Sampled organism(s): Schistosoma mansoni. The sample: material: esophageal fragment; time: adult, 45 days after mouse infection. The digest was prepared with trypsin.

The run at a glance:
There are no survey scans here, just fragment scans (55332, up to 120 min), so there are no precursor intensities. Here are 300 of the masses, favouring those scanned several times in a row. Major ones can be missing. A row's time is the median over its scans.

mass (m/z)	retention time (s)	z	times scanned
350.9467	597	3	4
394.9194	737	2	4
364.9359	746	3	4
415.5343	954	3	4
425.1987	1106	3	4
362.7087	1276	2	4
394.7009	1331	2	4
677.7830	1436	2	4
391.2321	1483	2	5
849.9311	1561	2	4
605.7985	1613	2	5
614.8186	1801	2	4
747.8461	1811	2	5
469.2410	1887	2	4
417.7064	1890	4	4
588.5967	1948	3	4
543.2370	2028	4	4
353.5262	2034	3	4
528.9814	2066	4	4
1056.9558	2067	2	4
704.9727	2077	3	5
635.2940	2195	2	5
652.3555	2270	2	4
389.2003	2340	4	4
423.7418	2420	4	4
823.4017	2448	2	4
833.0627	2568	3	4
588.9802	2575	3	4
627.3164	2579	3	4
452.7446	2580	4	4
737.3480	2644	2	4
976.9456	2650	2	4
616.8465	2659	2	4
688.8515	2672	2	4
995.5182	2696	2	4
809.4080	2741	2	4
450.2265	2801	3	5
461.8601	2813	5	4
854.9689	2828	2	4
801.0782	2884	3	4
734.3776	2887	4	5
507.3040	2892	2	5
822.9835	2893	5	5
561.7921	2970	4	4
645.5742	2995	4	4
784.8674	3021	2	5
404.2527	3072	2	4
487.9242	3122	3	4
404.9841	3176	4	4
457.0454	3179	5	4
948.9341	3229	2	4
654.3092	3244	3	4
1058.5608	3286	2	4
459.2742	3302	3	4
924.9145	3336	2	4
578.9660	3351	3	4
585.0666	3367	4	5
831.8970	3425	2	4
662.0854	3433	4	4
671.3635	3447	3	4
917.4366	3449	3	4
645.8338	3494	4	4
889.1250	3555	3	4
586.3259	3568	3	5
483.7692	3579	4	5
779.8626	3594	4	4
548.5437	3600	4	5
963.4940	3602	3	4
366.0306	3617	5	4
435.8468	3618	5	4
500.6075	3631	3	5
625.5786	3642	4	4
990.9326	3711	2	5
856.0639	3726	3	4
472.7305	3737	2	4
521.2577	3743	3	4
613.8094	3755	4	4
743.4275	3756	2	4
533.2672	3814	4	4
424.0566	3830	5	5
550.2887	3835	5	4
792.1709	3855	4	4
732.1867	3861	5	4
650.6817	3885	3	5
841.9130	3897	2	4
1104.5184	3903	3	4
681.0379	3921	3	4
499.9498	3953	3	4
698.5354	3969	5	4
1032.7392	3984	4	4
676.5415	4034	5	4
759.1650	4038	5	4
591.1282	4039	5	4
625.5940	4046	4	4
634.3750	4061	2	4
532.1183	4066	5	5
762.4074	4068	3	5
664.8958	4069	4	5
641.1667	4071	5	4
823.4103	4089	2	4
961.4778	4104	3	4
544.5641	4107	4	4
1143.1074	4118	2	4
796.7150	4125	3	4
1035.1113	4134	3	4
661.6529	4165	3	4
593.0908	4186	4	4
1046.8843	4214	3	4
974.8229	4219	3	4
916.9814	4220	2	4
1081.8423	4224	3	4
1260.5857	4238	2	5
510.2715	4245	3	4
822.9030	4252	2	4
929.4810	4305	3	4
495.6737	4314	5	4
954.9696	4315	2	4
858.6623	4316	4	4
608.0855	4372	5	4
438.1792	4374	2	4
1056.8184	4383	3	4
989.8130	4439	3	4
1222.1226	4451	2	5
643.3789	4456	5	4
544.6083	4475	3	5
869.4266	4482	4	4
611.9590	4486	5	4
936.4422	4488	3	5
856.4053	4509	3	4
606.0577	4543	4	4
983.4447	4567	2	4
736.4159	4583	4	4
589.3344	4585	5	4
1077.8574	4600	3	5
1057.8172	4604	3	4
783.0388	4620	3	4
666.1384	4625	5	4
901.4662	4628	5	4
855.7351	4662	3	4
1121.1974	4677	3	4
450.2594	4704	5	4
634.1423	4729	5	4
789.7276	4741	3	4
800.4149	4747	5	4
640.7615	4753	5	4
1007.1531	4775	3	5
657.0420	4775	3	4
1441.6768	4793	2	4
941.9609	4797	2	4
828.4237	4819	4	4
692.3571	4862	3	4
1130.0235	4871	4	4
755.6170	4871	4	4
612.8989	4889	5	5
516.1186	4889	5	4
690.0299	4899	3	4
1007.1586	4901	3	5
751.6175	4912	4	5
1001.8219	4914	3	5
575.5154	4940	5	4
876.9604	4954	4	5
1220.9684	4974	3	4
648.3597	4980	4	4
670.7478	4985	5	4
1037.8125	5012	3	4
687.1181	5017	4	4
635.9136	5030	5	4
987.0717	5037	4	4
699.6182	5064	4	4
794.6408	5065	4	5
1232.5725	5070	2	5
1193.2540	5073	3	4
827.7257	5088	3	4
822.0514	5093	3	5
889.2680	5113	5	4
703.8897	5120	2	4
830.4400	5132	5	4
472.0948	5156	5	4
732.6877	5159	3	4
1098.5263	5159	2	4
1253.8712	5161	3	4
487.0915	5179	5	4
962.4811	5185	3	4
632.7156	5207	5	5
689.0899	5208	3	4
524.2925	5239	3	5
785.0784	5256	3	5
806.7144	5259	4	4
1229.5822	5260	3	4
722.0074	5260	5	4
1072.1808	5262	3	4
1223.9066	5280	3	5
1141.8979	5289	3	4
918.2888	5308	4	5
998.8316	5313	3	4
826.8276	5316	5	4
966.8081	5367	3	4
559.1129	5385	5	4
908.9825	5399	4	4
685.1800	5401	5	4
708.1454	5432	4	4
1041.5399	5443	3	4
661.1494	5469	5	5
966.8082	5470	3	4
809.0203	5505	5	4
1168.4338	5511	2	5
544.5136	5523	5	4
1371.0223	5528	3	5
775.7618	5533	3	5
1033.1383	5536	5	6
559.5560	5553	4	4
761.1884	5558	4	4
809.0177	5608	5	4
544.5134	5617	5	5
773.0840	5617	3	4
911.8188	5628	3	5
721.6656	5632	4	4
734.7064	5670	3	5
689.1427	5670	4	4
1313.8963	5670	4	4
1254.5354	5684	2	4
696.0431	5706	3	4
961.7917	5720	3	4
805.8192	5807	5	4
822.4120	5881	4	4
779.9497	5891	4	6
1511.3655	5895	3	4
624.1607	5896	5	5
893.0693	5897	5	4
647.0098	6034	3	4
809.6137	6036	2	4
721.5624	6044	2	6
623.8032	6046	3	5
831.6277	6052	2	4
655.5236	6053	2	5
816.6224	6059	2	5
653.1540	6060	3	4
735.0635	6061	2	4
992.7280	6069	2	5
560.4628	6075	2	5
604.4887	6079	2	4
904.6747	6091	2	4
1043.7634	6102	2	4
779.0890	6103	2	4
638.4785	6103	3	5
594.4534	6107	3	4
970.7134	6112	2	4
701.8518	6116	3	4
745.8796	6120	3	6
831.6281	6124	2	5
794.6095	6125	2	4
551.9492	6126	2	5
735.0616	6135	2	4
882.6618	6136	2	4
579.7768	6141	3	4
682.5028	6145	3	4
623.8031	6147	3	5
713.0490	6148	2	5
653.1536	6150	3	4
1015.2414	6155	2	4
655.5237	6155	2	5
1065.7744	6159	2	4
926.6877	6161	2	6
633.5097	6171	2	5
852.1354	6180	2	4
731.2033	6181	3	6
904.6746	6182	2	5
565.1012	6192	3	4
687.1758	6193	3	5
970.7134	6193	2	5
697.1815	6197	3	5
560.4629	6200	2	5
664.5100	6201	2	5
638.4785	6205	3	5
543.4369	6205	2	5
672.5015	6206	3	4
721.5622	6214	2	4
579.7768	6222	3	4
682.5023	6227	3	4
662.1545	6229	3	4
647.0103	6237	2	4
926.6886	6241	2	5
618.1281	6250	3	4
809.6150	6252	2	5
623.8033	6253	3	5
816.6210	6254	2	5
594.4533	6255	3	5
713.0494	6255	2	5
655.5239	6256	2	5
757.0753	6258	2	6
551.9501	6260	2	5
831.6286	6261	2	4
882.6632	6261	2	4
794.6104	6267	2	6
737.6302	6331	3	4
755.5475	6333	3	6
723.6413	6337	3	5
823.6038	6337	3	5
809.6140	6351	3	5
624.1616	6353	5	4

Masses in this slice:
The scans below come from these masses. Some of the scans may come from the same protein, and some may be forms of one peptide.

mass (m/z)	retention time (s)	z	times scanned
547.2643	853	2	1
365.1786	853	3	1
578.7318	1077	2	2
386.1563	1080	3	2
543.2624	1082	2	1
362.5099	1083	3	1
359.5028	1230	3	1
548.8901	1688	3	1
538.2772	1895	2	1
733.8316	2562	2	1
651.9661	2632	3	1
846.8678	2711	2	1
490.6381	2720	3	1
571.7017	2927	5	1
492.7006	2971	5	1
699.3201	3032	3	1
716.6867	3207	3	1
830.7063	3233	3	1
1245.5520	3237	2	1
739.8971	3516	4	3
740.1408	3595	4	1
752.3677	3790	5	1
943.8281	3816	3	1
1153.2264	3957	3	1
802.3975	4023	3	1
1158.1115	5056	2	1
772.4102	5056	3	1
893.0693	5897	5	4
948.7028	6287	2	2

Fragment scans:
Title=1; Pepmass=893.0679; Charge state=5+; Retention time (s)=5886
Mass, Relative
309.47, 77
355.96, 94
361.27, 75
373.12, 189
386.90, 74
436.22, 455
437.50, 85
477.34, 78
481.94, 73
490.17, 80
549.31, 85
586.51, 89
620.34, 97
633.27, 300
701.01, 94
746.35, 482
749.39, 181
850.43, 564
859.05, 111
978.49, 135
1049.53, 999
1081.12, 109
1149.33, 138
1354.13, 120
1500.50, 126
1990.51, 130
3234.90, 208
Putative peptide: LIPC[Carbamidomethyl]DFLIPVHTHNPVQGGLHHEILLSNFLAQTEALMTGK
How sure: toss-up, 60%
Labelled peaks:
436.22 → y4
549.31 → y5 +L
620.34 → y6 +A
749.39 → y7 +E
850.43 → y8 +T
978.49 → y9 +Q
1049.53 → y10 +A
746.35 → b6
373.12 → internal-PC[Carbamidomethyl]D
633.27 → internal-PC[Carbamidomethyl]DFL

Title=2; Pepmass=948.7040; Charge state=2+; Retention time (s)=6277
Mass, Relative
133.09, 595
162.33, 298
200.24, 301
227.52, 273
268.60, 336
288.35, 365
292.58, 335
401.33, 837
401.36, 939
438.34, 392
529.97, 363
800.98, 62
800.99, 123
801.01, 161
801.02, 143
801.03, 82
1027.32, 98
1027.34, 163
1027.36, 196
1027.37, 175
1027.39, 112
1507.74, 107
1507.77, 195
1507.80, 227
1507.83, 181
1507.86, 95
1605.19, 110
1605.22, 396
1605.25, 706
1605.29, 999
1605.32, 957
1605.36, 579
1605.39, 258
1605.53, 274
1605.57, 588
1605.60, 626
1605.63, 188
Putative peptide: unknown

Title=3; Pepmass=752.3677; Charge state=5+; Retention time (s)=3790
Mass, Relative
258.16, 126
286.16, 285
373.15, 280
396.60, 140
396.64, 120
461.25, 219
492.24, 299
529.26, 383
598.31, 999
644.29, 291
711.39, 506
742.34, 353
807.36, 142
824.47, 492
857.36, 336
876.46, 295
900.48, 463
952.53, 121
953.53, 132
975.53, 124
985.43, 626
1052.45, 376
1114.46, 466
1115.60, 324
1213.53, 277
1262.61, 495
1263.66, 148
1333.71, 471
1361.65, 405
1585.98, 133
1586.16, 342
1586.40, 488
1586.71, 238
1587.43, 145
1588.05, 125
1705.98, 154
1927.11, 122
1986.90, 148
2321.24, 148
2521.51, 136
Putative peptide: DGKEVDYSTGPIVWGEPGTNGQHAFYQLIHQGTR
How sure: very likely, 90%
Labelled peaks:
461.25 → y4
598.31 → y5 +H
711.39 → y6 +I
824.47 → y7 +L
952.53 → y8 +Q
1115.60 → y9 +Y
1333.71 → y11 +AF
529.26 → b5
644.29 → b6 +D
807.36 → b7 +Y
1052.45 → b10 +STG
1361.65 → b13 +PIV
258.16 → y2-H2O
286.16 → internal-VW
373.15 → internal-WGE

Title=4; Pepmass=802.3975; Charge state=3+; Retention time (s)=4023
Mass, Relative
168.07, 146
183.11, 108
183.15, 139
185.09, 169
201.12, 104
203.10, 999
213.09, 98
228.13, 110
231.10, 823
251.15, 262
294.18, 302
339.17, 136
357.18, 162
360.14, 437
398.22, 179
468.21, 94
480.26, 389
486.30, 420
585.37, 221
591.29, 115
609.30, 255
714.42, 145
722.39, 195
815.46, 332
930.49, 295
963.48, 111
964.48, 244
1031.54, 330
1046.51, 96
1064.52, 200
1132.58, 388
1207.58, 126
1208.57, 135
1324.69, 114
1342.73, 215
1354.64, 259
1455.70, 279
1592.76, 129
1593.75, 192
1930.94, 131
Putative peptide: TEEVQLLHTFNENQIEWFK
How sure: near certain, 99%
Labelled peaks:
294.18 → y2 +FK
480.26 → y3 +W
609.30 → y4 +E
722.39 → y5 +I
964.48 → y7 +NQ
1207.58 → y9 +NE
1354.64 → y10 +F
1455.70 → y11 +T
1592.76 → y12 +H
231.10 → b2 +TE
360.14 → b3 +E
963.48 → b16 2+
591.29 → y4-H2O
213.09 → b2-H2O
203.10 → a2
228.13 → internal-VQ
251.15 → internal-LH
339.17 → internal-EVQ-H2O
357.18 → internal-EVQ
1593.75 → y12 iso1

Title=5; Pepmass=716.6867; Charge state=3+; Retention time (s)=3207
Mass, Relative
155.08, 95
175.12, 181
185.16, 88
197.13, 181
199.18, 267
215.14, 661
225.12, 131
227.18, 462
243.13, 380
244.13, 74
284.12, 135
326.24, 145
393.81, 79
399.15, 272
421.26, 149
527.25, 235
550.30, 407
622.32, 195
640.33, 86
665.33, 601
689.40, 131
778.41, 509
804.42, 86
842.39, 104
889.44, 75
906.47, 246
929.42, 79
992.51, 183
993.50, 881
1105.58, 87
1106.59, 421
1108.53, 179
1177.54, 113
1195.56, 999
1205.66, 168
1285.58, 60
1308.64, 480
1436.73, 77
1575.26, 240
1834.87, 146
Putative peptide: ELAPGEDKISDSQLDEFVR
How sure: near certain, 99%
Labelled peaks:
175.12 → y1 +R
421.26 → y3 +FV
550.30 → y4 +E
665.33 → y5 +D
778.41 → y6 +L
906.47 → y7 +Q
993.50 → y8 +S
1108.53 → y9 +D
1195.56 → y10 +S
1308.64 → y11 +I
1436.73 → y12 +K
1834.87 → y16
243.13 → b2 +EL
889.44 → y7-NH3
1177.54 → y10-H2O
225.12 → b2-H2O
929.42 → b17-NH3 2+
215.14 → a2
155.08 → internal-PG
244.13 → internal-DK
284.12 → internal-PGE
399.15 → internal-PGED
527.25 → internal-PGEDK
640.33 → internal-PGEDKI
Probably co-isolated: LLVISTDVSTINR, charge 2, m/z 715.92; its peaks: b2 227.18, b3 326.24, y6 689.40, y7 804.42, y9 992.51, y10 1105.58

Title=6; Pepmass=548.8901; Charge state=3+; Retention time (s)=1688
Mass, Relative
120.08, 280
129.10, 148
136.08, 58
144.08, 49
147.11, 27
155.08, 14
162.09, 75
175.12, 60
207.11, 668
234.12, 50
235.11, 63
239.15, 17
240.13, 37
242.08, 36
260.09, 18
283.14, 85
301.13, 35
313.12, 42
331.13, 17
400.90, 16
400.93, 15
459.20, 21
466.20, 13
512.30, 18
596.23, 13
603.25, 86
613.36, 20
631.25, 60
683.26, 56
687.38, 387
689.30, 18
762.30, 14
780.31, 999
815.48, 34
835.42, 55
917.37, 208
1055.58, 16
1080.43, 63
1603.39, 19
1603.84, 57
Putative peptide: SFGDSAYHPSC[Carbamidomethyl]TC[Carbamidomethyl]R
How sure: near certain, 99%
Labelled peaks:
175.12 → y1 +R
596.23 → y4 +C[Carbamidomethyl]TC[Carbamidomethyl]
683.26 → y5 +S
780.31 → y6 +P
917.37 → y7 +H
1080.43 → y8 +Y
235.11 → b2 +SF
762.30 → y6-H2O
207.11 → a2
242.08 → internal-GDS-H2O
260.09 → internal-GDS
301.13 → internal-YH
331.13 → internal-GDSA
459.20 → internal-SAYH
120.08 → imm. F
136.08 → imm. Y

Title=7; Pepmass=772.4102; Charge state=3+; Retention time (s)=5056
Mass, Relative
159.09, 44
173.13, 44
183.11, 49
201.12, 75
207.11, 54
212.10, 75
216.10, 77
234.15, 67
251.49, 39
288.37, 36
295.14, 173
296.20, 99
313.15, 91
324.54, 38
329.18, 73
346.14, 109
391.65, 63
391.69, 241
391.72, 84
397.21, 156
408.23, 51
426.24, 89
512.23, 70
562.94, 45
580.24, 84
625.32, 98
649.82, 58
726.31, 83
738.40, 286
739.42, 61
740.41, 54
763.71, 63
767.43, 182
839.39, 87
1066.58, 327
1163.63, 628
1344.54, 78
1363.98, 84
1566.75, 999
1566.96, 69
Putative peptide: FSEFSQILSLPGGTILLDYSK
How sure: very likely, 90%
Labelled peaks:
234.15 → y2 +SK
397.21 → y3 +Y
512.23 → y4 +D
625.32 → y5 +L
738.40 → y6 +L
1066.58 → y10
1163.63 → y11 +P
726.31 → b6
839.39 → b7 +I
346.14 → b3-H2O
580.24 → b5-H2O
207.11 → a2
212.10 → internal-PGG
216.10 → internal-GGT
313.15 → internal-PGGT
329.18 → internal-SQI
426.24 → internal-PGGTI

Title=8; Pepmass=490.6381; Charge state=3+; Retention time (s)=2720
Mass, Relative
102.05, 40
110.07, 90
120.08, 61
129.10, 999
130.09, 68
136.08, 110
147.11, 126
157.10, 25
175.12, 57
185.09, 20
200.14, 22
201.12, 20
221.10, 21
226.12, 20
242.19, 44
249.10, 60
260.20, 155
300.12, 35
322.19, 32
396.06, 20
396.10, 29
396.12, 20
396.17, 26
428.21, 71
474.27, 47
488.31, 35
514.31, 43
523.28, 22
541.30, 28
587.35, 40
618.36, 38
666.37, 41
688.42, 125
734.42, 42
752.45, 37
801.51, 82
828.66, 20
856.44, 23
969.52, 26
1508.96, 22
Putative peptide: IKPSDKISLLDLK
How sure: near certain, 99%
Labelled peaks:
147.11 → y1 +K
260.20 → y2 +L
488.31 → y4 +LD
688.42 → y6 +SL
801.51 → y7 +I
242.19 → b2 +IK
541.30 → b5 +PSD
129.10 → y1-H2O
130.09 → y1-NH3
523.28 → b5-H2O
300.12 → internal-PSD
428.21 → internal-KPSD

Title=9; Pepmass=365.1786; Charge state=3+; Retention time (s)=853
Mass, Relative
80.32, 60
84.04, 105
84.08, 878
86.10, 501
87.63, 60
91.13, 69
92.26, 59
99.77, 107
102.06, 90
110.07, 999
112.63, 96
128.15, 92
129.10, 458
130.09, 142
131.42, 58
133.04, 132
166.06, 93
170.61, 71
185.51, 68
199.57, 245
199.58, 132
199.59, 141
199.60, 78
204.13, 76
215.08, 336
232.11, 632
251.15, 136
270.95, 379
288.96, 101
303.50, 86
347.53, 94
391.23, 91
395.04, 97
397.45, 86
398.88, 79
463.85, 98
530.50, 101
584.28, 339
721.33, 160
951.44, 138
Putative peptide: C[Carbamidomethyl]VIHHENGK
How sure: very likely, 90%
Labelled peaks:
204.13 → y2 +GK
584.28 → y5 +HEN
721.33 → y6 +H
129.10 → y1-H2O
130.09 → y1-NH3
133.04 → a1
232.11 → a2
84.04 → imm. E-H2O
84.08 → imm. K-NH3
86.10 → imm. L/I
102.06 → imm. E
110.07 → imm. H

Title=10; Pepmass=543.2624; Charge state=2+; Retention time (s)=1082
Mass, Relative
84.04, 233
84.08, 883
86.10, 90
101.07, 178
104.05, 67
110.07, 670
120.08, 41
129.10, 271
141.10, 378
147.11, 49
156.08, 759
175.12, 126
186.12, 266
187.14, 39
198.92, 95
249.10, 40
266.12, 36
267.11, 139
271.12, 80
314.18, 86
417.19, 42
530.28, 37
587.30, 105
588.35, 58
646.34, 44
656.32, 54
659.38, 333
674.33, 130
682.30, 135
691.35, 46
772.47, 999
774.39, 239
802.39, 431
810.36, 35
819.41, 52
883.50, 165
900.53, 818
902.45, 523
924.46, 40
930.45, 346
Putative peptide: MRELGSQQH
How sure: near certain, 99%
Labelled peaks:
156.08 → y1 +H
417.19 → b3 +MRE
530.28 → b4 +L
587.30 → b5 +G
674.33 → b6 +S
802.39 → b7 +Q
930.45 → b8 +Q
266.12 → y2-H2O
267.11 → y2-NH3
271.12 → b2-NH3
656.32 → b6-H2O
646.34 → a6
774.39 → a7
902.45 → a8
84.04 → imm. E-H2O
86.10 → imm. L/I
101.07 → imm. Q
104.05 → imm. M
110.07 → imm. H

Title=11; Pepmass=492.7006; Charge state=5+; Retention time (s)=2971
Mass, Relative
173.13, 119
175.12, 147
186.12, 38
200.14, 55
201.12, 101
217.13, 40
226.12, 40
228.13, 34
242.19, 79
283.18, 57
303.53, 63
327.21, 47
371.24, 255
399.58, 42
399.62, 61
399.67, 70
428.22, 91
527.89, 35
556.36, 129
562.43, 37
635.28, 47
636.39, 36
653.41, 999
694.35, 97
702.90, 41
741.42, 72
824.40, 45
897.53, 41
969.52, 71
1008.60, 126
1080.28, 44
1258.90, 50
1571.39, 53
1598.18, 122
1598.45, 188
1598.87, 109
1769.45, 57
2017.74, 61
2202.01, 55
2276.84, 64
Putative peptide: IKPSDKISLLDLKNLQPGKPVR
How sure: very likely, 90%
Labelled peaks:
175.12 → y1 +R
371.24 → y3 +PV
186.12 → y3 2+
556.36 → y5 +GK
653.41 → y6 +P
327.21 → y6 2+
1008.60 → y9 +NLQ
242.19 → b2 +IK
636.39 → y6-NH3
173.13 → internal-IS-CO
200.14 → internal-NL-CO
201.12 → internal-IS
226.12 → internal-QP
228.13 → internal-NL
283.18 → internal-PGK
428.22 → internal-KPSD

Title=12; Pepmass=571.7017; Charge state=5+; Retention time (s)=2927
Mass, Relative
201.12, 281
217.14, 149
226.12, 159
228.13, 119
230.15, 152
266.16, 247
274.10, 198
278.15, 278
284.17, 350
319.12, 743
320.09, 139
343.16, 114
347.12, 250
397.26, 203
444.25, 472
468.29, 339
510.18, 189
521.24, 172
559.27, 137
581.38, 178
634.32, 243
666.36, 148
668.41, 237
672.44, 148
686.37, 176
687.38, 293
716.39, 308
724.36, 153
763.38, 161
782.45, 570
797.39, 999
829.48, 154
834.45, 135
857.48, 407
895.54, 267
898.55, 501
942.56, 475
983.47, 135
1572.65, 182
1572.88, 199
Putative peptide: TKEEVHKELFAAGVTGDM[Oxidation]LNSLALHK
How sure: very likely, 90%
Labelled peaks:
284.17 → y2 +HK
397.26 → y3 +L
468.29 → y4 +A
581.38 → y5 +L
668.41 → y6 +S
782.45 → y7 +N
895.54 → y8 +L
230.15 → b2 +TK
724.36 → b6
266.16 → y2-H2O
834.45 → b7-H2O
228.13 → internal-AGV
274.10 → internal-TGD
320.09 → internal-GDM[Oxidation]

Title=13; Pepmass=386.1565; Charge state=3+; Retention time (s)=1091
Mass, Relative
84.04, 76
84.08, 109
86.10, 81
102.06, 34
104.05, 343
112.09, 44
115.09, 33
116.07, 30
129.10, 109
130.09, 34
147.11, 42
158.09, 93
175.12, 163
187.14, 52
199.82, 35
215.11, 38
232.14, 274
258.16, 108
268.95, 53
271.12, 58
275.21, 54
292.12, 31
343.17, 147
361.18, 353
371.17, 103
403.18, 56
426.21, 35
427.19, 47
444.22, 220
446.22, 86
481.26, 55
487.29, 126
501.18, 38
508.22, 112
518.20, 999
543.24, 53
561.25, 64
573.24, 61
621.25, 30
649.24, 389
Putative peptide: MRDDMM[Oxidation]EGR
How sure: near certain, 99%
Labelled peaks:
175.12 → y1 +R
232.14 → y2 +G
361.18 → y3 +E
508.22 → y4 +M[Oxidation]
403.18 → b3 +MRD
518.20 → b4 +D
649.24 → b5 +M
158.09 → y1-NH3
215.11 → y2-NH3
343.17 → y3-H2O
444.22 → y4-CH4SO
621.25 → y5-H2O
271.12 → b2-NH3
501.18 → b4-NH3
84.04 → imm. E-H2O
102.06 → imm. E
104.05 → imm. M
112.09 → imm. R-NH3

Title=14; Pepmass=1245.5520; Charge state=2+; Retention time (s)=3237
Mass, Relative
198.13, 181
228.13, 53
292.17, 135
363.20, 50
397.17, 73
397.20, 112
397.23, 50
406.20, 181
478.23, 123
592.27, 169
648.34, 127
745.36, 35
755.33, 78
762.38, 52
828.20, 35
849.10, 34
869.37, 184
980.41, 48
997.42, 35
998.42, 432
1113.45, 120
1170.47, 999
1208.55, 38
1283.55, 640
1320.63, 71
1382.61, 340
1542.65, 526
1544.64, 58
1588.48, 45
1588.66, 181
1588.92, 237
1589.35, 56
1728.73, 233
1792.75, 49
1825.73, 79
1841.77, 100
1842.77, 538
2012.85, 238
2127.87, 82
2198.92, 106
Putative peptide: YKADGINWC[Carbamidomethyl]VIGDENYGEGSSR
How sure: near certain, 99%
Labelled peaks:
406.20 → y4
592.27 → y6 +GE
755.33 → y7 +Y
869.37 → y8 +N
998.42 → y9 +E
1113.45 → y10 +D
1170.47 → y11 +G
1283.55 → y12 +I
1382.61 → y13 +V
1542.65 → y14 +C[Carbamidomethyl]
1728.73 → y15 +W
1842.77 → y16 +N
2012.85 → y18 +GI
2127.87 → y19 +D
2198.92 → y20 +A
292.17 → b2 +YK
363.20 → b3 +A
478.23 → b4 +D
648.34 → b6 +GI
762.38 → b7 +N
1320.63 → b11
980.41 → y9-H2O
1825.73 → y16-NH3
745.36 → b7-NH3
228.13 → internal-IN

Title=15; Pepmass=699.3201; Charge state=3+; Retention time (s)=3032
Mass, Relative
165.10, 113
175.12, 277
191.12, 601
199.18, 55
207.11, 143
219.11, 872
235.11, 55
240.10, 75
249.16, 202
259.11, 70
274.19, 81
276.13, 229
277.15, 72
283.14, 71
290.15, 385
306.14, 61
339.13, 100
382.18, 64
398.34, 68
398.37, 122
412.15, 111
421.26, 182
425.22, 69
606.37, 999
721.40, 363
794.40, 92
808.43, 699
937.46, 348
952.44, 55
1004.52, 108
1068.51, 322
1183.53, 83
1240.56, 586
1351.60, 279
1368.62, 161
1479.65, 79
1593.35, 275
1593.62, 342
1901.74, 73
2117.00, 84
Putative peptide: FAAYFQQGDMESN[Deamidated]GKFVR
How sure: near certain, 99%
Labelled peaks:
175.12 → y1 +R
274.19 → y2 +V
421.26 → y3 +F
606.37 → y5 +GK
721.40 → y6 +N[Deamidated]
808.43 → y7 +S
937.46 → y8 +E
1068.51 → y9 +M
1183.53 → y10 +D
1240.56 → y11 +G
1368.62 → y12 +Q
219.11 → b2 +FA
290.15 → b3 +A
1351.60 → y12-NH3
1479.65 → y13-NH3
191.12 → a2
207.11 → internal-AY-CO
235.11 → internal-AY
276.13 → internal-FQ
306.14 → internal-AAY
382.18 → internal-AYF

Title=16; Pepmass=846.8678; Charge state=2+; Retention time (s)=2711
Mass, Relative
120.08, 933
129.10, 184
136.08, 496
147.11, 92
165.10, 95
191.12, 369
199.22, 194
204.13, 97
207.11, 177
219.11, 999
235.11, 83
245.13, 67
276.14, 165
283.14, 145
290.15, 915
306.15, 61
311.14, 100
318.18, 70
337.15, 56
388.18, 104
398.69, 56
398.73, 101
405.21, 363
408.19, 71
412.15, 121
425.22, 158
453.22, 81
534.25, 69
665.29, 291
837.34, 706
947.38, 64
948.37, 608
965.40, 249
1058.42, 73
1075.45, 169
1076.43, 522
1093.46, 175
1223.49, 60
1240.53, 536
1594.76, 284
Compared with scan 15, the neutral mass is about 403.22 Da lighter. Shared peaks include scan 15's b2 and b3. Shifted by that mass: that scan's y6 to 318.18 (y3 here), y7 to 405.21 (y4 here), y8 to 534.25 (y5 here), y9 to 665.29 (y6 here), y11 to 837.34 (y8 here).
Putative peptide: FAAYFQQGDMESNGK
How sure: near certain, 99%
Labelled peaks:
147.11 → y1 +K
204.13 → y2 +G
318.18 → y3 +N
405.21 → y4 +S
534.25 → y5 +E
665.29 → y6 +M
837.34 → y8 +GD
965.40 → y9 +Q
1093.46 → y10 +Q
1240.53 → y11 +F
219.11 → b2 +FA
290.15 → b3 +A
453.22 → b4 +Y
129.10 → y1-H2O
388.18 → y4-NH3
948.37 → y9-NH3
1075.45 → y10-H2O
1076.43 → y10-NH3
1223.49 → y11-NH3
191.12 → a2
425.22 → a4
207.11 → internal-AY-CO
235.11 → internal-AY
276.14 → internal-FQ
283.14 → internal-YF-CO
306.15 → internal-AAY
311.14 → internal-YF
120.08 → imm. F
136.08 → imm. Y

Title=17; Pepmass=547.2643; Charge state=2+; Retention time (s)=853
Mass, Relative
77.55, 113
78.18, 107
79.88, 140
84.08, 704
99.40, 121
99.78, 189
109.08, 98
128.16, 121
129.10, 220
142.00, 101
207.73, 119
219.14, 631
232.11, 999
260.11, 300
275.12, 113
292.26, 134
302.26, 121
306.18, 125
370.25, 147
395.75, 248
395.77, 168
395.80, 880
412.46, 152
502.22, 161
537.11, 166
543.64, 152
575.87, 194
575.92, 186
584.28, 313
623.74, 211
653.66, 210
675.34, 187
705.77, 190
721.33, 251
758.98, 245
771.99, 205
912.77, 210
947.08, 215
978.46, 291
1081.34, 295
Putative peptide: C[Carbamidomethyl]VIHHENGK
How sure: very likely, 90%
Labelled peaks:
584.28 → y5
721.33 → y6 +H
260.11 → b2 +C[Carbamidomethyl]V
129.10 → y1-H2O
232.11 → a2
84.08 → imm. K-NH3

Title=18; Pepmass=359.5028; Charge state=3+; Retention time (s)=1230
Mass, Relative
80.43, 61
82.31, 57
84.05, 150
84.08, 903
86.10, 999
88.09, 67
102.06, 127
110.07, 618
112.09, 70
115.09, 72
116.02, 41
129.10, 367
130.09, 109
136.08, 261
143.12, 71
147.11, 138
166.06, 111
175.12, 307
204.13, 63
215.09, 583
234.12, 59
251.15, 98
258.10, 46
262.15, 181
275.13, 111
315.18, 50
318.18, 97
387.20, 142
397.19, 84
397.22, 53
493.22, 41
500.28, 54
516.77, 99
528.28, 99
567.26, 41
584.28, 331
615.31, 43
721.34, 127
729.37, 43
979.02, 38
Against scan 9, this peptide measures about 17.03 Da lighter. Shared peaks include that scan's y2, y5 and y6.
Putative peptide: C[Pyro-carbamidomethyl]VIHHENGK
How sure: likely, 70%
Labelled peaks:
147.11 → y1 +K
204.13 → y2 +G
318.18 → y3 +N
584.28 → y5 +HE
721.34 → y6 +H
493.22 → b4
129.10 → y1-H2O
130.09 → y1-NH3
567.26 → y5-NH3
116.02 → a1
215.09 → a2
251.15 → internal-IH
275.13 → internal-HH
84.05 → imm. E-H2O
84.08 → imm. K-NH3
86.10 → imm. L/I
102.06 → imm. E
110.07 → imm. H

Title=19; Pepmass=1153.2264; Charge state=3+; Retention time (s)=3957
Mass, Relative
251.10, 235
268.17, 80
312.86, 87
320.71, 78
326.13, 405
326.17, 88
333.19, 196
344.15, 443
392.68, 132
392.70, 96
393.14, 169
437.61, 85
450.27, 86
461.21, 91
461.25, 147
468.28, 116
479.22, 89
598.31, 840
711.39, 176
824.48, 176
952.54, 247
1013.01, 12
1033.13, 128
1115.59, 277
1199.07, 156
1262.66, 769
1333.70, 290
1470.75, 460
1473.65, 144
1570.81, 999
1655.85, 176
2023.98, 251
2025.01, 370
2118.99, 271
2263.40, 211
Against scan 3, the neutral mass is about 300.14 Da lighter. Recurring here: scan 3's y4, y5, y6, y7, y8, y9 and y11. Shifted by that mass: that scan's b6 to 344.15 (b3 here).
Putative peptide: EVDYSTGPIVWGEPGTNGQHAFYQLIHQGTR
How sure: very likely, 90%
Labelled peaks:
333.19 → y3 +GTR
461.25 → y4 +Q
598.31 → y5 +H
711.39 → y6 +I
824.48 → y7 +L
952.54 → y8 +Q
1115.59 → y9 +Y
1262.66 → y10 +F
1333.70 → y11 +A
1470.75 → y12 +H
1655.85 → y14 +GQ
2025.01 → y18
1013.01 → y18 2+
1199.07 → y21 2+ +WGE
344.15 → b3 +EVD
326.13 → b3-H2O
268.17 → internal-GPI

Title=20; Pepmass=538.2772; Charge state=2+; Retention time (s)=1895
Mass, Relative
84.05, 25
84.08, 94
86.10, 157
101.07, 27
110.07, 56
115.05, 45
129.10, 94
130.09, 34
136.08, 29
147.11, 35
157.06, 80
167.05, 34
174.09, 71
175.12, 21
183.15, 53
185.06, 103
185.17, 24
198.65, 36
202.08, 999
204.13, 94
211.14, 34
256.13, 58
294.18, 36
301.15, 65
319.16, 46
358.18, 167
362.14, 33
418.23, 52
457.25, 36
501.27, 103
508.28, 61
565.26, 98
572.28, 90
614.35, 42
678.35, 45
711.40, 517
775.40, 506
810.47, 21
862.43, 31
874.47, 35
Putative peptide: SNVPIM[Oxidation]VDGK
How sure: near certain, 99%
Labelled peaks:
147.11 → y1 +K
204.13 → y2 +G
319.16 → y3 +D
418.23 → y4 +V
565.26 → y5 +M[Oxidation]
678.35 → y6 +I
775.40 → y7 +P
874.47 → y8 +V
202.08 → b2 +SN
301.15 → b3 +V
129.10 → y1-H2O
130.09 → y1-NH3
501.27 → y5-CH4SO
614.35 → y6-CH4SO
711.40 → y7-CH4SO
810.47 → y8-CH4SO
185.06 → b2-NH3
174.09 → a2
183.15 → internal-PI-CO
211.14 → internal-PI
358.18 → internal-PIM[Oxidation]
362.14 → internal-M[Oxidation]VD
457.25 → internal-VPIM[Oxidation]
572.28 → internal-PIM[Oxidation]VD
84.08 → imm. K-NH3
86.10 → imm. L/I

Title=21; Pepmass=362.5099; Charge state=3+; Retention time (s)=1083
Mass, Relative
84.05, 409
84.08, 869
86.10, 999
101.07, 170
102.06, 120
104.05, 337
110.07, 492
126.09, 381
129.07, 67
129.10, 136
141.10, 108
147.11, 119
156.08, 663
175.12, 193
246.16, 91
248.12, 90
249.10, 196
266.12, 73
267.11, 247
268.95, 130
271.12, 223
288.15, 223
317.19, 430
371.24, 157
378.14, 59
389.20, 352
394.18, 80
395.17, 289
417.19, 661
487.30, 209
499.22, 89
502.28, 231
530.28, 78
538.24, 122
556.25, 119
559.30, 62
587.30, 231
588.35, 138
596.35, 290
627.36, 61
Same neutral mass as scan 10, in a different charge state and at about the same time. Recurring here: that scan's b3, b4, b5 and y1.
Putative peptide: MRELGSQQH
How sure: near certain, 99%
Labelled peaks:
156.08 → y1 +H
499.22 → y4 +SQQ
556.25 → y5 +G
288.15 → b2 +MR
417.19 → b3 +E
530.28 → b4 +L
587.30 → b5 +G
266.12 → y2-H2O
267.11 → y2-NH3
394.18 → y3-H2O
395.17 → y3-NH3
538.24 → y5-H2O
271.12 → b2-NH3
389.20 → a3
502.28 → a4
559.30 → a5
84.05 → imm. E-H2O
86.10 → imm. L/I
101.07 → imm. Q
102.06 → imm. E
104.05 → imm. M
110.07 → imm. H

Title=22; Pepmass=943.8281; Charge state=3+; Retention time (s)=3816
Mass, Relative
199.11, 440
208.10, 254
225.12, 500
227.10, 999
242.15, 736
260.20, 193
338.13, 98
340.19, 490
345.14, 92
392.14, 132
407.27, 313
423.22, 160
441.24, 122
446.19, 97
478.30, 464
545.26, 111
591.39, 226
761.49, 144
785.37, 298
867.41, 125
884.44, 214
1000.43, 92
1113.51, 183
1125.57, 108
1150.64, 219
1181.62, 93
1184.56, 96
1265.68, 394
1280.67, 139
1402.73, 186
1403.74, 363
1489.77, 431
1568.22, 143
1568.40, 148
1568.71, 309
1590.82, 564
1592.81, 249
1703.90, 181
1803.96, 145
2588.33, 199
Putative peptide: IQPELTTNEVITSHDSSTNGLIAFIK with an M+1 precursor
How sure: likely, 80%
Competing matches: IQPELTTN[Deamidated]EVITSHDSSTNGLIAFIK, long shot, 10%
Deamidation and a 13C precursor both add about 1 Da.
Labelled peaks for the first candidate:
260.20 → y2 +IK
407.27 → y3 +F
478.30 → y4 +A
591.39 → y5 +I
761.49 → y7 +GL
1150.64 → y11
1265.68 → y12 +D
1402.73 → y13 +H
1489.77 → y14 +S
1590.82 → y15 +T
1703.90 → y16 +I
242.15 → b2 +IQ
1125.57 → b10
225.12 → b2-NH3
199.11 → internal-PE-CO
227.10 → internal-PE
340.19 → internal-PEL
345.14 → internal-TNE
441.24 → internal-PELT
446.19 → internal-TTNE

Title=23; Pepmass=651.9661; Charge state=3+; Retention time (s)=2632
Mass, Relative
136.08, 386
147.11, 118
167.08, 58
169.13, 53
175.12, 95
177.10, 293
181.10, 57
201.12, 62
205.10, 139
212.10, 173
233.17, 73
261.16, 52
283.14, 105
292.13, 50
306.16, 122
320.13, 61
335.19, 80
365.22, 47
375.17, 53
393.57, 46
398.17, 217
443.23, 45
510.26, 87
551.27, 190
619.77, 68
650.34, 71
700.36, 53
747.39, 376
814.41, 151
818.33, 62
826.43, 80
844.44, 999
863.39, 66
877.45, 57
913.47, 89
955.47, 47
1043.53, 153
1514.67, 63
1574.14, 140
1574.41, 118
Putative peptide: IDPNYLAC[Carbamidomethyl]ETDRAEMR
How sure: very likely, 90%
Labelled peaks:
175.12 → y1 +R
306.16 → y2 +M
619.77 → y10 2+
1514.67 → y12 +YL
863.39 → y14 2+ +PN
201.12 → a2
136.08 → imm. Y
Probably co-isolated: GFDPGQDTYQPPVTDTSK, charge 3, m/z 651.63; its peaks: y1 147.11, b2 205.10, b3 320.13, y3 335.19, y5 551.27, y6 650.34, y7 747.39, b8 818.33, y8 844.44

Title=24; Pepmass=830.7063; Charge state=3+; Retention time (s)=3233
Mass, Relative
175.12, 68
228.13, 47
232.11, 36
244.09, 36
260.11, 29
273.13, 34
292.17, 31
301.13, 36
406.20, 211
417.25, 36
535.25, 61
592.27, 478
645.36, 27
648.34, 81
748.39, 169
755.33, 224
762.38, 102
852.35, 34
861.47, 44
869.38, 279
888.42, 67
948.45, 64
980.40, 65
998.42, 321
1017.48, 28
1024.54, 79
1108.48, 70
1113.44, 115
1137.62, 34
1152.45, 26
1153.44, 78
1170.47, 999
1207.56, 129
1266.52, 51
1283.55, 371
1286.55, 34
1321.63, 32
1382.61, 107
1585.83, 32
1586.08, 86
Same neutral mass as scan 14, at another charge and at about the same time. Recurring here: scan 14's y6, y7, y8, y9, y10, y11, y12 and y13.
Putative peptide: YKADGINWC[Carbamidomethyl]VIGDENYGEGSSR
How sure: near certain, 99%
Labelled peaks:
175.12 → y1 +R
406.20 → y4 +GSS
592.27 → y6 +GE
755.33 → y7 +Y
869.38 → y8 +N
998.42 → y9 +E
1113.44 → y10 +D
1170.47 → y11 +G
1283.55 → y12 +I
1382.61 → y13 +V
292.17 → b2 +YK
535.25 → b5 +ADG
648.34 → b6 +I
762.38 → b7 +N
948.45 → b8 +W
1108.48 → b9 +C[Carbamidomethyl]
1207.56 → b10 +V
852.35 → y8-NH3
980.40 → y9-H2O
1152.45 → y11-H2O
1153.44 → y11-NH3
1266.52 → y12-NH3
228.13 → internal-IN
232.11 → internal-C[Carbamidomethyl]V-CO
244.09 → internal-EN
260.11 → internal-C[Carbamidomethyl]V
273.13 → internal-NW-CO
301.13 → internal-NW

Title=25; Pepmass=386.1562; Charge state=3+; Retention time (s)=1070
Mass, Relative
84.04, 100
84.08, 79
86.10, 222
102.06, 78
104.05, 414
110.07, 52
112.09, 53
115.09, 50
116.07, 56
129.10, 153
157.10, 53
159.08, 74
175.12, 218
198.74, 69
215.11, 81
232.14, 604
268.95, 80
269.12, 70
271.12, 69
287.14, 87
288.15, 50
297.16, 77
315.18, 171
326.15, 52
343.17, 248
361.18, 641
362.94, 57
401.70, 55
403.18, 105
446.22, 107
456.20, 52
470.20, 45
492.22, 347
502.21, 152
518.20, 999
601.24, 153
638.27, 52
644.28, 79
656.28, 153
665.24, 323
The same precursor as scan 13 and at about the same time. A modification may sit on another residue here, which would move the fragments between the two sites. The peaks in common include that scan's b3, b4, y1, y2 and y3.
Putative peptide: MRDDM[Oxidation]MEGR
How sure: near certain, 99%
Labelled peaks:
175.12 → y1 +R
232.14 → y2 +G
361.18 → y3 +E
492.22 → y4 +M
288.15 → b2 +MR
403.18 → b3 +D
518.20 → b4 +D
665.24 → b5 +M[Oxidation]
215.11 → y2-NH3
343.17 → y3-H2O
271.12 → b2-NH3
601.24 → b5-CH4SO
84.04 → imm. E-H2O
102.06 → imm. E
104.05 → imm. M
112.09 → imm. R-NH3

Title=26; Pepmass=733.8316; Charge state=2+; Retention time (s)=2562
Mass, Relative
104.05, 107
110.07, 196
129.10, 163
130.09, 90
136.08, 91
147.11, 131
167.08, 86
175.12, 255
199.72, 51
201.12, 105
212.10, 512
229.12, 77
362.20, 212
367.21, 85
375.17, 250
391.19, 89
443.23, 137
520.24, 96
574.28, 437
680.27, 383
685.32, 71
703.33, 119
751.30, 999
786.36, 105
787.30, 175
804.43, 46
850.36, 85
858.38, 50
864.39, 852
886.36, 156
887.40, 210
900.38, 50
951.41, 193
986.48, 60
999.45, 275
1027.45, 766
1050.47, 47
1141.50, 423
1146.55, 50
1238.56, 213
Putative peptide: IDPNYLAC[Carbamidomethyl]ETDR
How sure: near certain, 99%
Labelled peaks:
175.12 → y1 +R
391.19 → y3 +TD
520.24 → y4 +E
680.27 → y5 +C[Carbamidomethyl]
751.30 → y6 +A
864.39 → y7 +L
1027.45 → y8 +Y
1141.50 → y9 +N
1238.56 → y10 +P
229.12 → b2 +ID
201.12 → a2
212.10 → internal-PN
375.17 → internal-PNY
136.08 → imm. Y

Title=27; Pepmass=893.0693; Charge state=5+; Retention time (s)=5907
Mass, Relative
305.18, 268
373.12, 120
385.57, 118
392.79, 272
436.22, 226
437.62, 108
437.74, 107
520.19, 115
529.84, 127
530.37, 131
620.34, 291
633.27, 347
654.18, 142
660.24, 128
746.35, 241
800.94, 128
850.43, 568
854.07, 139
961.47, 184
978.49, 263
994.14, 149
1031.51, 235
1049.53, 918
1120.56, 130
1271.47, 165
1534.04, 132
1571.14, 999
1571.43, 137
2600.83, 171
Putative peptide: LIPC[Carbamidomethyl]DFLIPVHTHNPVQGGLHHEILLSNFLAQTEALMTGK
How sure: toss-up, 60%
Labelled peaks:
305.18 → y3 +TGK
436.22 → y4 +M
620.34 → y6 +AL
850.43 → y8 +TE
978.49 → y9 +Q
1049.53 → y10 +A
746.35 → b6
961.47 → y9-NH3
1031.51 → y10-H2O
373.12 → internal-PC[Carbamidomethyl]D
633.27 → internal-PC[Carbamidomethyl]DFL

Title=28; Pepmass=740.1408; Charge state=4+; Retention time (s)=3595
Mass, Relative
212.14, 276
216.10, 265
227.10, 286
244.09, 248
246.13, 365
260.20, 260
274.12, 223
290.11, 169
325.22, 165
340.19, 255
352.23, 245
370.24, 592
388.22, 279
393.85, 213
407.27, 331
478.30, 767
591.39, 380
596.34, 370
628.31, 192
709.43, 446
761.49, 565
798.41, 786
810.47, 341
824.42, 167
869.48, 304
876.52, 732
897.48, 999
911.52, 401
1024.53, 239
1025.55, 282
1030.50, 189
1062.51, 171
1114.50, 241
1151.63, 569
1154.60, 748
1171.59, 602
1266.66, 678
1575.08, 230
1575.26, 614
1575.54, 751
Putative peptide: KIQPELTTNEVITSHDSSTN[Deamidated]GLIAFIK
How sure: near certain, 99%
Labelled peaks:
260.20 → y2 +IK
407.27 → y3 +F
478.30 → y4 +A
591.39 → y5 +I
761.49 → y7 +GL
876.52 → y8 +N[Deamidated]
1151.63 → y11 +SST
1266.66 → y12 +D
370.24 → b3 +KIQ
596.34 → b5 +PE
709.43 → b6 +L
810.47 → b7 +T
911.52 → b8 +T
1025.55 → b9 +N
1154.60 → b10 +E
352.23 → b3-H2O
216.10 → internal-TN
227.10 → internal-PE
244.09 → internal-NE
340.19 → internal-PEL

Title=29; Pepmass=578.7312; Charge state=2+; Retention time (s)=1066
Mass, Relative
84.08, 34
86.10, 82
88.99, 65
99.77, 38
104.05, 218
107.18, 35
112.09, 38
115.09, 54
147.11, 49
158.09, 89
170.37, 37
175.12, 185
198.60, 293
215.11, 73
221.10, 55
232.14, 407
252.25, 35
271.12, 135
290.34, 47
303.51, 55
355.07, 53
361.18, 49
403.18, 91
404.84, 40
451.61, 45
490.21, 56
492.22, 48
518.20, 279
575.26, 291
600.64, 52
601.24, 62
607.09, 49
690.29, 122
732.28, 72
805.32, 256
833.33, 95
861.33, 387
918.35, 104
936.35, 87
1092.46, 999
Same neutral mass as scan 13, at another charge and at about the same time. A modification may sit on another residue here, which would move the fragments between the two sites. The peaks in common include that scan's b3, b4, y1, y2 and y3.
Putative peptide: MRDDM[Oxidation]MEGR
How sure: very likely, 95%
Labelled peaks:
175.12 → y1 +R
232.14 → y2 +G
361.18 → y3 +E
492.22 → y4 +M
403.18 → b3 +MRD
518.20 → b4 +D
158.09 → y1-NH3
215.11 → y2-NH3
575.26 → y5-CH4SO
690.29 → y6-CH4SO
805.32 → y7-CH4SO
271.12 → b2-NH3
601.24 → b5-CH4SO
732.28 → b6-CH4SO
861.33 → b7-CH4SO
918.35 → b8-CH4SO
490.21 → a4
104.05 → imm. M
112.09 → imm. R-NH3

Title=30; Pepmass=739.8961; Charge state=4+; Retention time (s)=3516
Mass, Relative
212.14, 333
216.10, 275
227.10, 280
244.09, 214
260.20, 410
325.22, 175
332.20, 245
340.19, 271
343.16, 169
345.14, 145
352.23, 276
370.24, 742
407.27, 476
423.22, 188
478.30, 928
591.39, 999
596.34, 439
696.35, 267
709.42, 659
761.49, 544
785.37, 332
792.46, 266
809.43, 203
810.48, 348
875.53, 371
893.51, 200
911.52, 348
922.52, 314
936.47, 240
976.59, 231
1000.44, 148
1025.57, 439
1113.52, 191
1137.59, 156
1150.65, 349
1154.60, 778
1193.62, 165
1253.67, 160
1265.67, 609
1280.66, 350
Compared with scan 28, this peptide measures about 0.98 Da lighter. Shared peaks include that scan's b8, b9, b10, y2, y3, y4, y5 and y7. Shifted by that mass: that scan's y8 to 875.53, y11 to 1150.65, y12 to 1265.67.
Putative peptide: KIQPELTTNEVITSHDSSTNGLIAFIK
How sure: near certain, 99%
Labelled peaks:
260.20 → y2 +IK
407.27 → y3 +F
478.30 → y4 +A
591.39 → y5 +I
761.49 → y7 +GL
875.53 → y8 +N
976.59 → y9 +T
1150.65 → y11 +SS
1265.67 → y12 +D
370.24 → b3 +KIQ
596.34 → b5 +PE
709.42 → b6 +L
810.48 → b7 +T
911.52 → b8 +T
1025.57 → b9 +N
1154.60 → b10 +E
1253.67 → b11 +V
352.23 → b3-H2O
792.46 → b7-H2O
893.51 → b8-H2O
1137.59 → b10-NH3
216.10 → internal-TN
227.10 → internal-PE
244.09 → internal-NE
332.20 → internal-IAF
340.19 → internal-PEL
343.16 → internal-NEV
345.14 → internal-TNE

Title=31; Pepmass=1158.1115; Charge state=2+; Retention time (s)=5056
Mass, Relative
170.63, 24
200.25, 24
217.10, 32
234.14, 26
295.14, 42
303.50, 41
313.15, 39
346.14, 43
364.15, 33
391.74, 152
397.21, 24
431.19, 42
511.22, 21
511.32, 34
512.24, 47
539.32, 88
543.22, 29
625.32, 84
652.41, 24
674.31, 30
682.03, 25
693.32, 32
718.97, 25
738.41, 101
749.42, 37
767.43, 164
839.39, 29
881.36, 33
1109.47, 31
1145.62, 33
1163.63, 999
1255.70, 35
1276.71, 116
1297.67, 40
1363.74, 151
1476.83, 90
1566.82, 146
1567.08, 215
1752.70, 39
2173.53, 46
The same neutral mass as scan 7, in a different charge state and at about the same time. Shared peaks include scan 7's b7, y2, y3, y4, y5, y6 and y11.
Putative peptide: FSEFSQILSLPGGTILLDYSK
How sure: near certain, 99%
Labelled peaks:
234.14 → y2 +SK
397.21 → y3 +Y
512.24 → y4 +D
625.32 → y5 +L
738.41 → y6 +L
1163.63 → y11
1276.71 → y12 +L
1363.74 → y13 +S
1476.83 → y14 +L
364.15 → b3 +FSE
511.22 → b4 +F
839.39 → b7 +SQI
1145.62 → y11-H2O
217.10 → b2-H2O
346.14 → b3-H2O
313.15 → internal-PGGT
539.32 → internal-PGGTIL

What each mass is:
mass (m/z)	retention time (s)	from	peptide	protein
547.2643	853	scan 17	C[Carbamidomethyl]VIHHENGK	Aconitate hydratase, mitochondrial (A0A3Q0KGR3)
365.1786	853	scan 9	C[Carbamidomethyl]VIHHENGK	Aconitate hydratase, mitochondrial (A0A3Q0KGR3)
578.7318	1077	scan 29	MRDDM[Oxidation]MEGR	Glucose-6-phosphate isomerase (G4VPH5)
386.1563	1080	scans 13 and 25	MRDDM[Oxidation]MEGR	Glucose-6-phosphate isomerase (G4VPH5)
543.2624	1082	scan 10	MRELGSQQH	Aconitate hydratase, mitochondrial (A0A3Q0KGR3)
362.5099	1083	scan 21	MRELGSQQH	Aconitate hydratase, mitochondrial (A0A3Q0KGR3)
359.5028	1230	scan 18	C[Pyro-carbamidomethyl]VIHHENGK (uncertain)	Aconitate hydratase, mitochondrial (A0A3Q0KGR3), if the peptide is right
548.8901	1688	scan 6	SFGDSAYHPSC[Carbamidomethyl]TC[Carbamidomethyl]R	Choline dehydrogenase (A0A5K4F0H9)
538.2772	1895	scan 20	SNVPIM[Oxidation]VDGK	Glucose-6-phosphate isomerase (G4VPH5)
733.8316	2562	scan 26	IDPNYLAC[Carbamidomethyl]ETDR	Choline dehydrogenase (A0A5K4F0H9)
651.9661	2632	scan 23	IDPNYLAC[Carbamidomethyl]ETDRAEMR	Choline dehydrogenase (A0A5K4F0H9)
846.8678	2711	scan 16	FAAYFQQGDMESNGK	Glucose-6-phosphate isomerase (G4VPH5)
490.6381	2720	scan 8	IKPSDKISLLDLK	Aconitate hydratase, mitochondrial (A0A3Q0KGR3)
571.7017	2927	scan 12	TKEEVHKELFAAGVTGDM[Oxidation]LNSLALHK	Glucose-6-phosphate isomerase (G4VPH5)
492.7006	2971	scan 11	IKPSDKISLLDLKNLQPGKPVR	Aconitate hydratase, mitochondrial (A0A3Q0KGR3)
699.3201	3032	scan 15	FAAYFQQGDMESN[Deamidated]GKFVR	Glucose-6-phosphate isomerase (G4VPH5)
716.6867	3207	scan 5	ELAPGEDKISDSQLDEFVR	Choline dehydrogenase (A0A5K4F0H9)
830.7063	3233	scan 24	YKADGINWC[Carbamidomethyl]VIGDENYGEGSSR	Aconitate hydratase, mitochondrial (A0A3Q0KGR3)
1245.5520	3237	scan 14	YKADGINWC[Carbamidomethyl]VIGDENYGEGSSR	Aconitate hydratase, mitochondrial (A0A3Q0KGR3)
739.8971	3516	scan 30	KIQPELTTNEVITSHDSSTNGLIAFIK	Glucose-6-phosphate isomerase (G4VPH5)
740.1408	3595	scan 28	KIQPELTTNEVITSHDSSTN[Deamidated]GLIAFIK	Glucose-6-phosphate isomerase (G4VPH5)
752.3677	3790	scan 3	DGKEVDYSTGPIVWGEPGTNGQHAFYQLIHQGTR	Glucose-6-phosphate isomerase (G4VPH5)
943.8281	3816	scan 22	IQPELTTNEVITSHDSSTNGLIAFIK with an M+1 precursor (uncertain)	Glucose-6-phosphate isomerase (G4VPH5)
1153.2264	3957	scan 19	EVDYSTGPIVWGEPGTNGQHAFYQLIHQGTR	Glucose-6-phosphate isomerase (G4VPH5)
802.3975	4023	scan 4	TEEVQLLHTFNENQIEWFK	Aconitate hydratase, mitochondrial (A0A3Q0KGR3)
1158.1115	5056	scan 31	FSEFSQILSLPGGTILLDYSK	Glucose-6-phosphate isomerase (G4VPH5)
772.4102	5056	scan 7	FSEFSQILSLPGGTILLDYSK	Glucose-6-phosphate isomerase (G4VPH5)
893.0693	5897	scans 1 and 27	LIPC[Carbamidomethyl]DFLIPVHTHNPVQGGLHHEILLSNFLAQTEALMTGK (uncertain)	Glucose-6-phosphate isomerase (G4VPH5), if the peptide is right
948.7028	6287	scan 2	unlabelled	-

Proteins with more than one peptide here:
- Scans 3, 7, 12, 13, 15, 16, 19, 20, 22, 25, 28, 29, 30 and 31: 10 peptides of Glucose-6-phosphate isomerase (G4VPH5). These scans cover residues 29-49, 72-80, 99-108, 339-356, 358-391, 432-457 and 515-541 of its 545 residues. Scans 1 and 27 may belong here too.
- Scans 4, 8, 9, 10, 11, 14, 17, 21 and 24: 6 peptides of Aconitate hydratase, mitochondrial (A0A3Q0KGR3). These scans cover residues 644-665, 712-761 and 769-777 of its 777 residues. Scan 18 may belong here too.
- Scans 5, 6, 23 and 26: 4 peptides of Choline dehydrogenase (A0A5K4F0H9). These scans cover residues 468-483 and 506-538 of its 652 residues.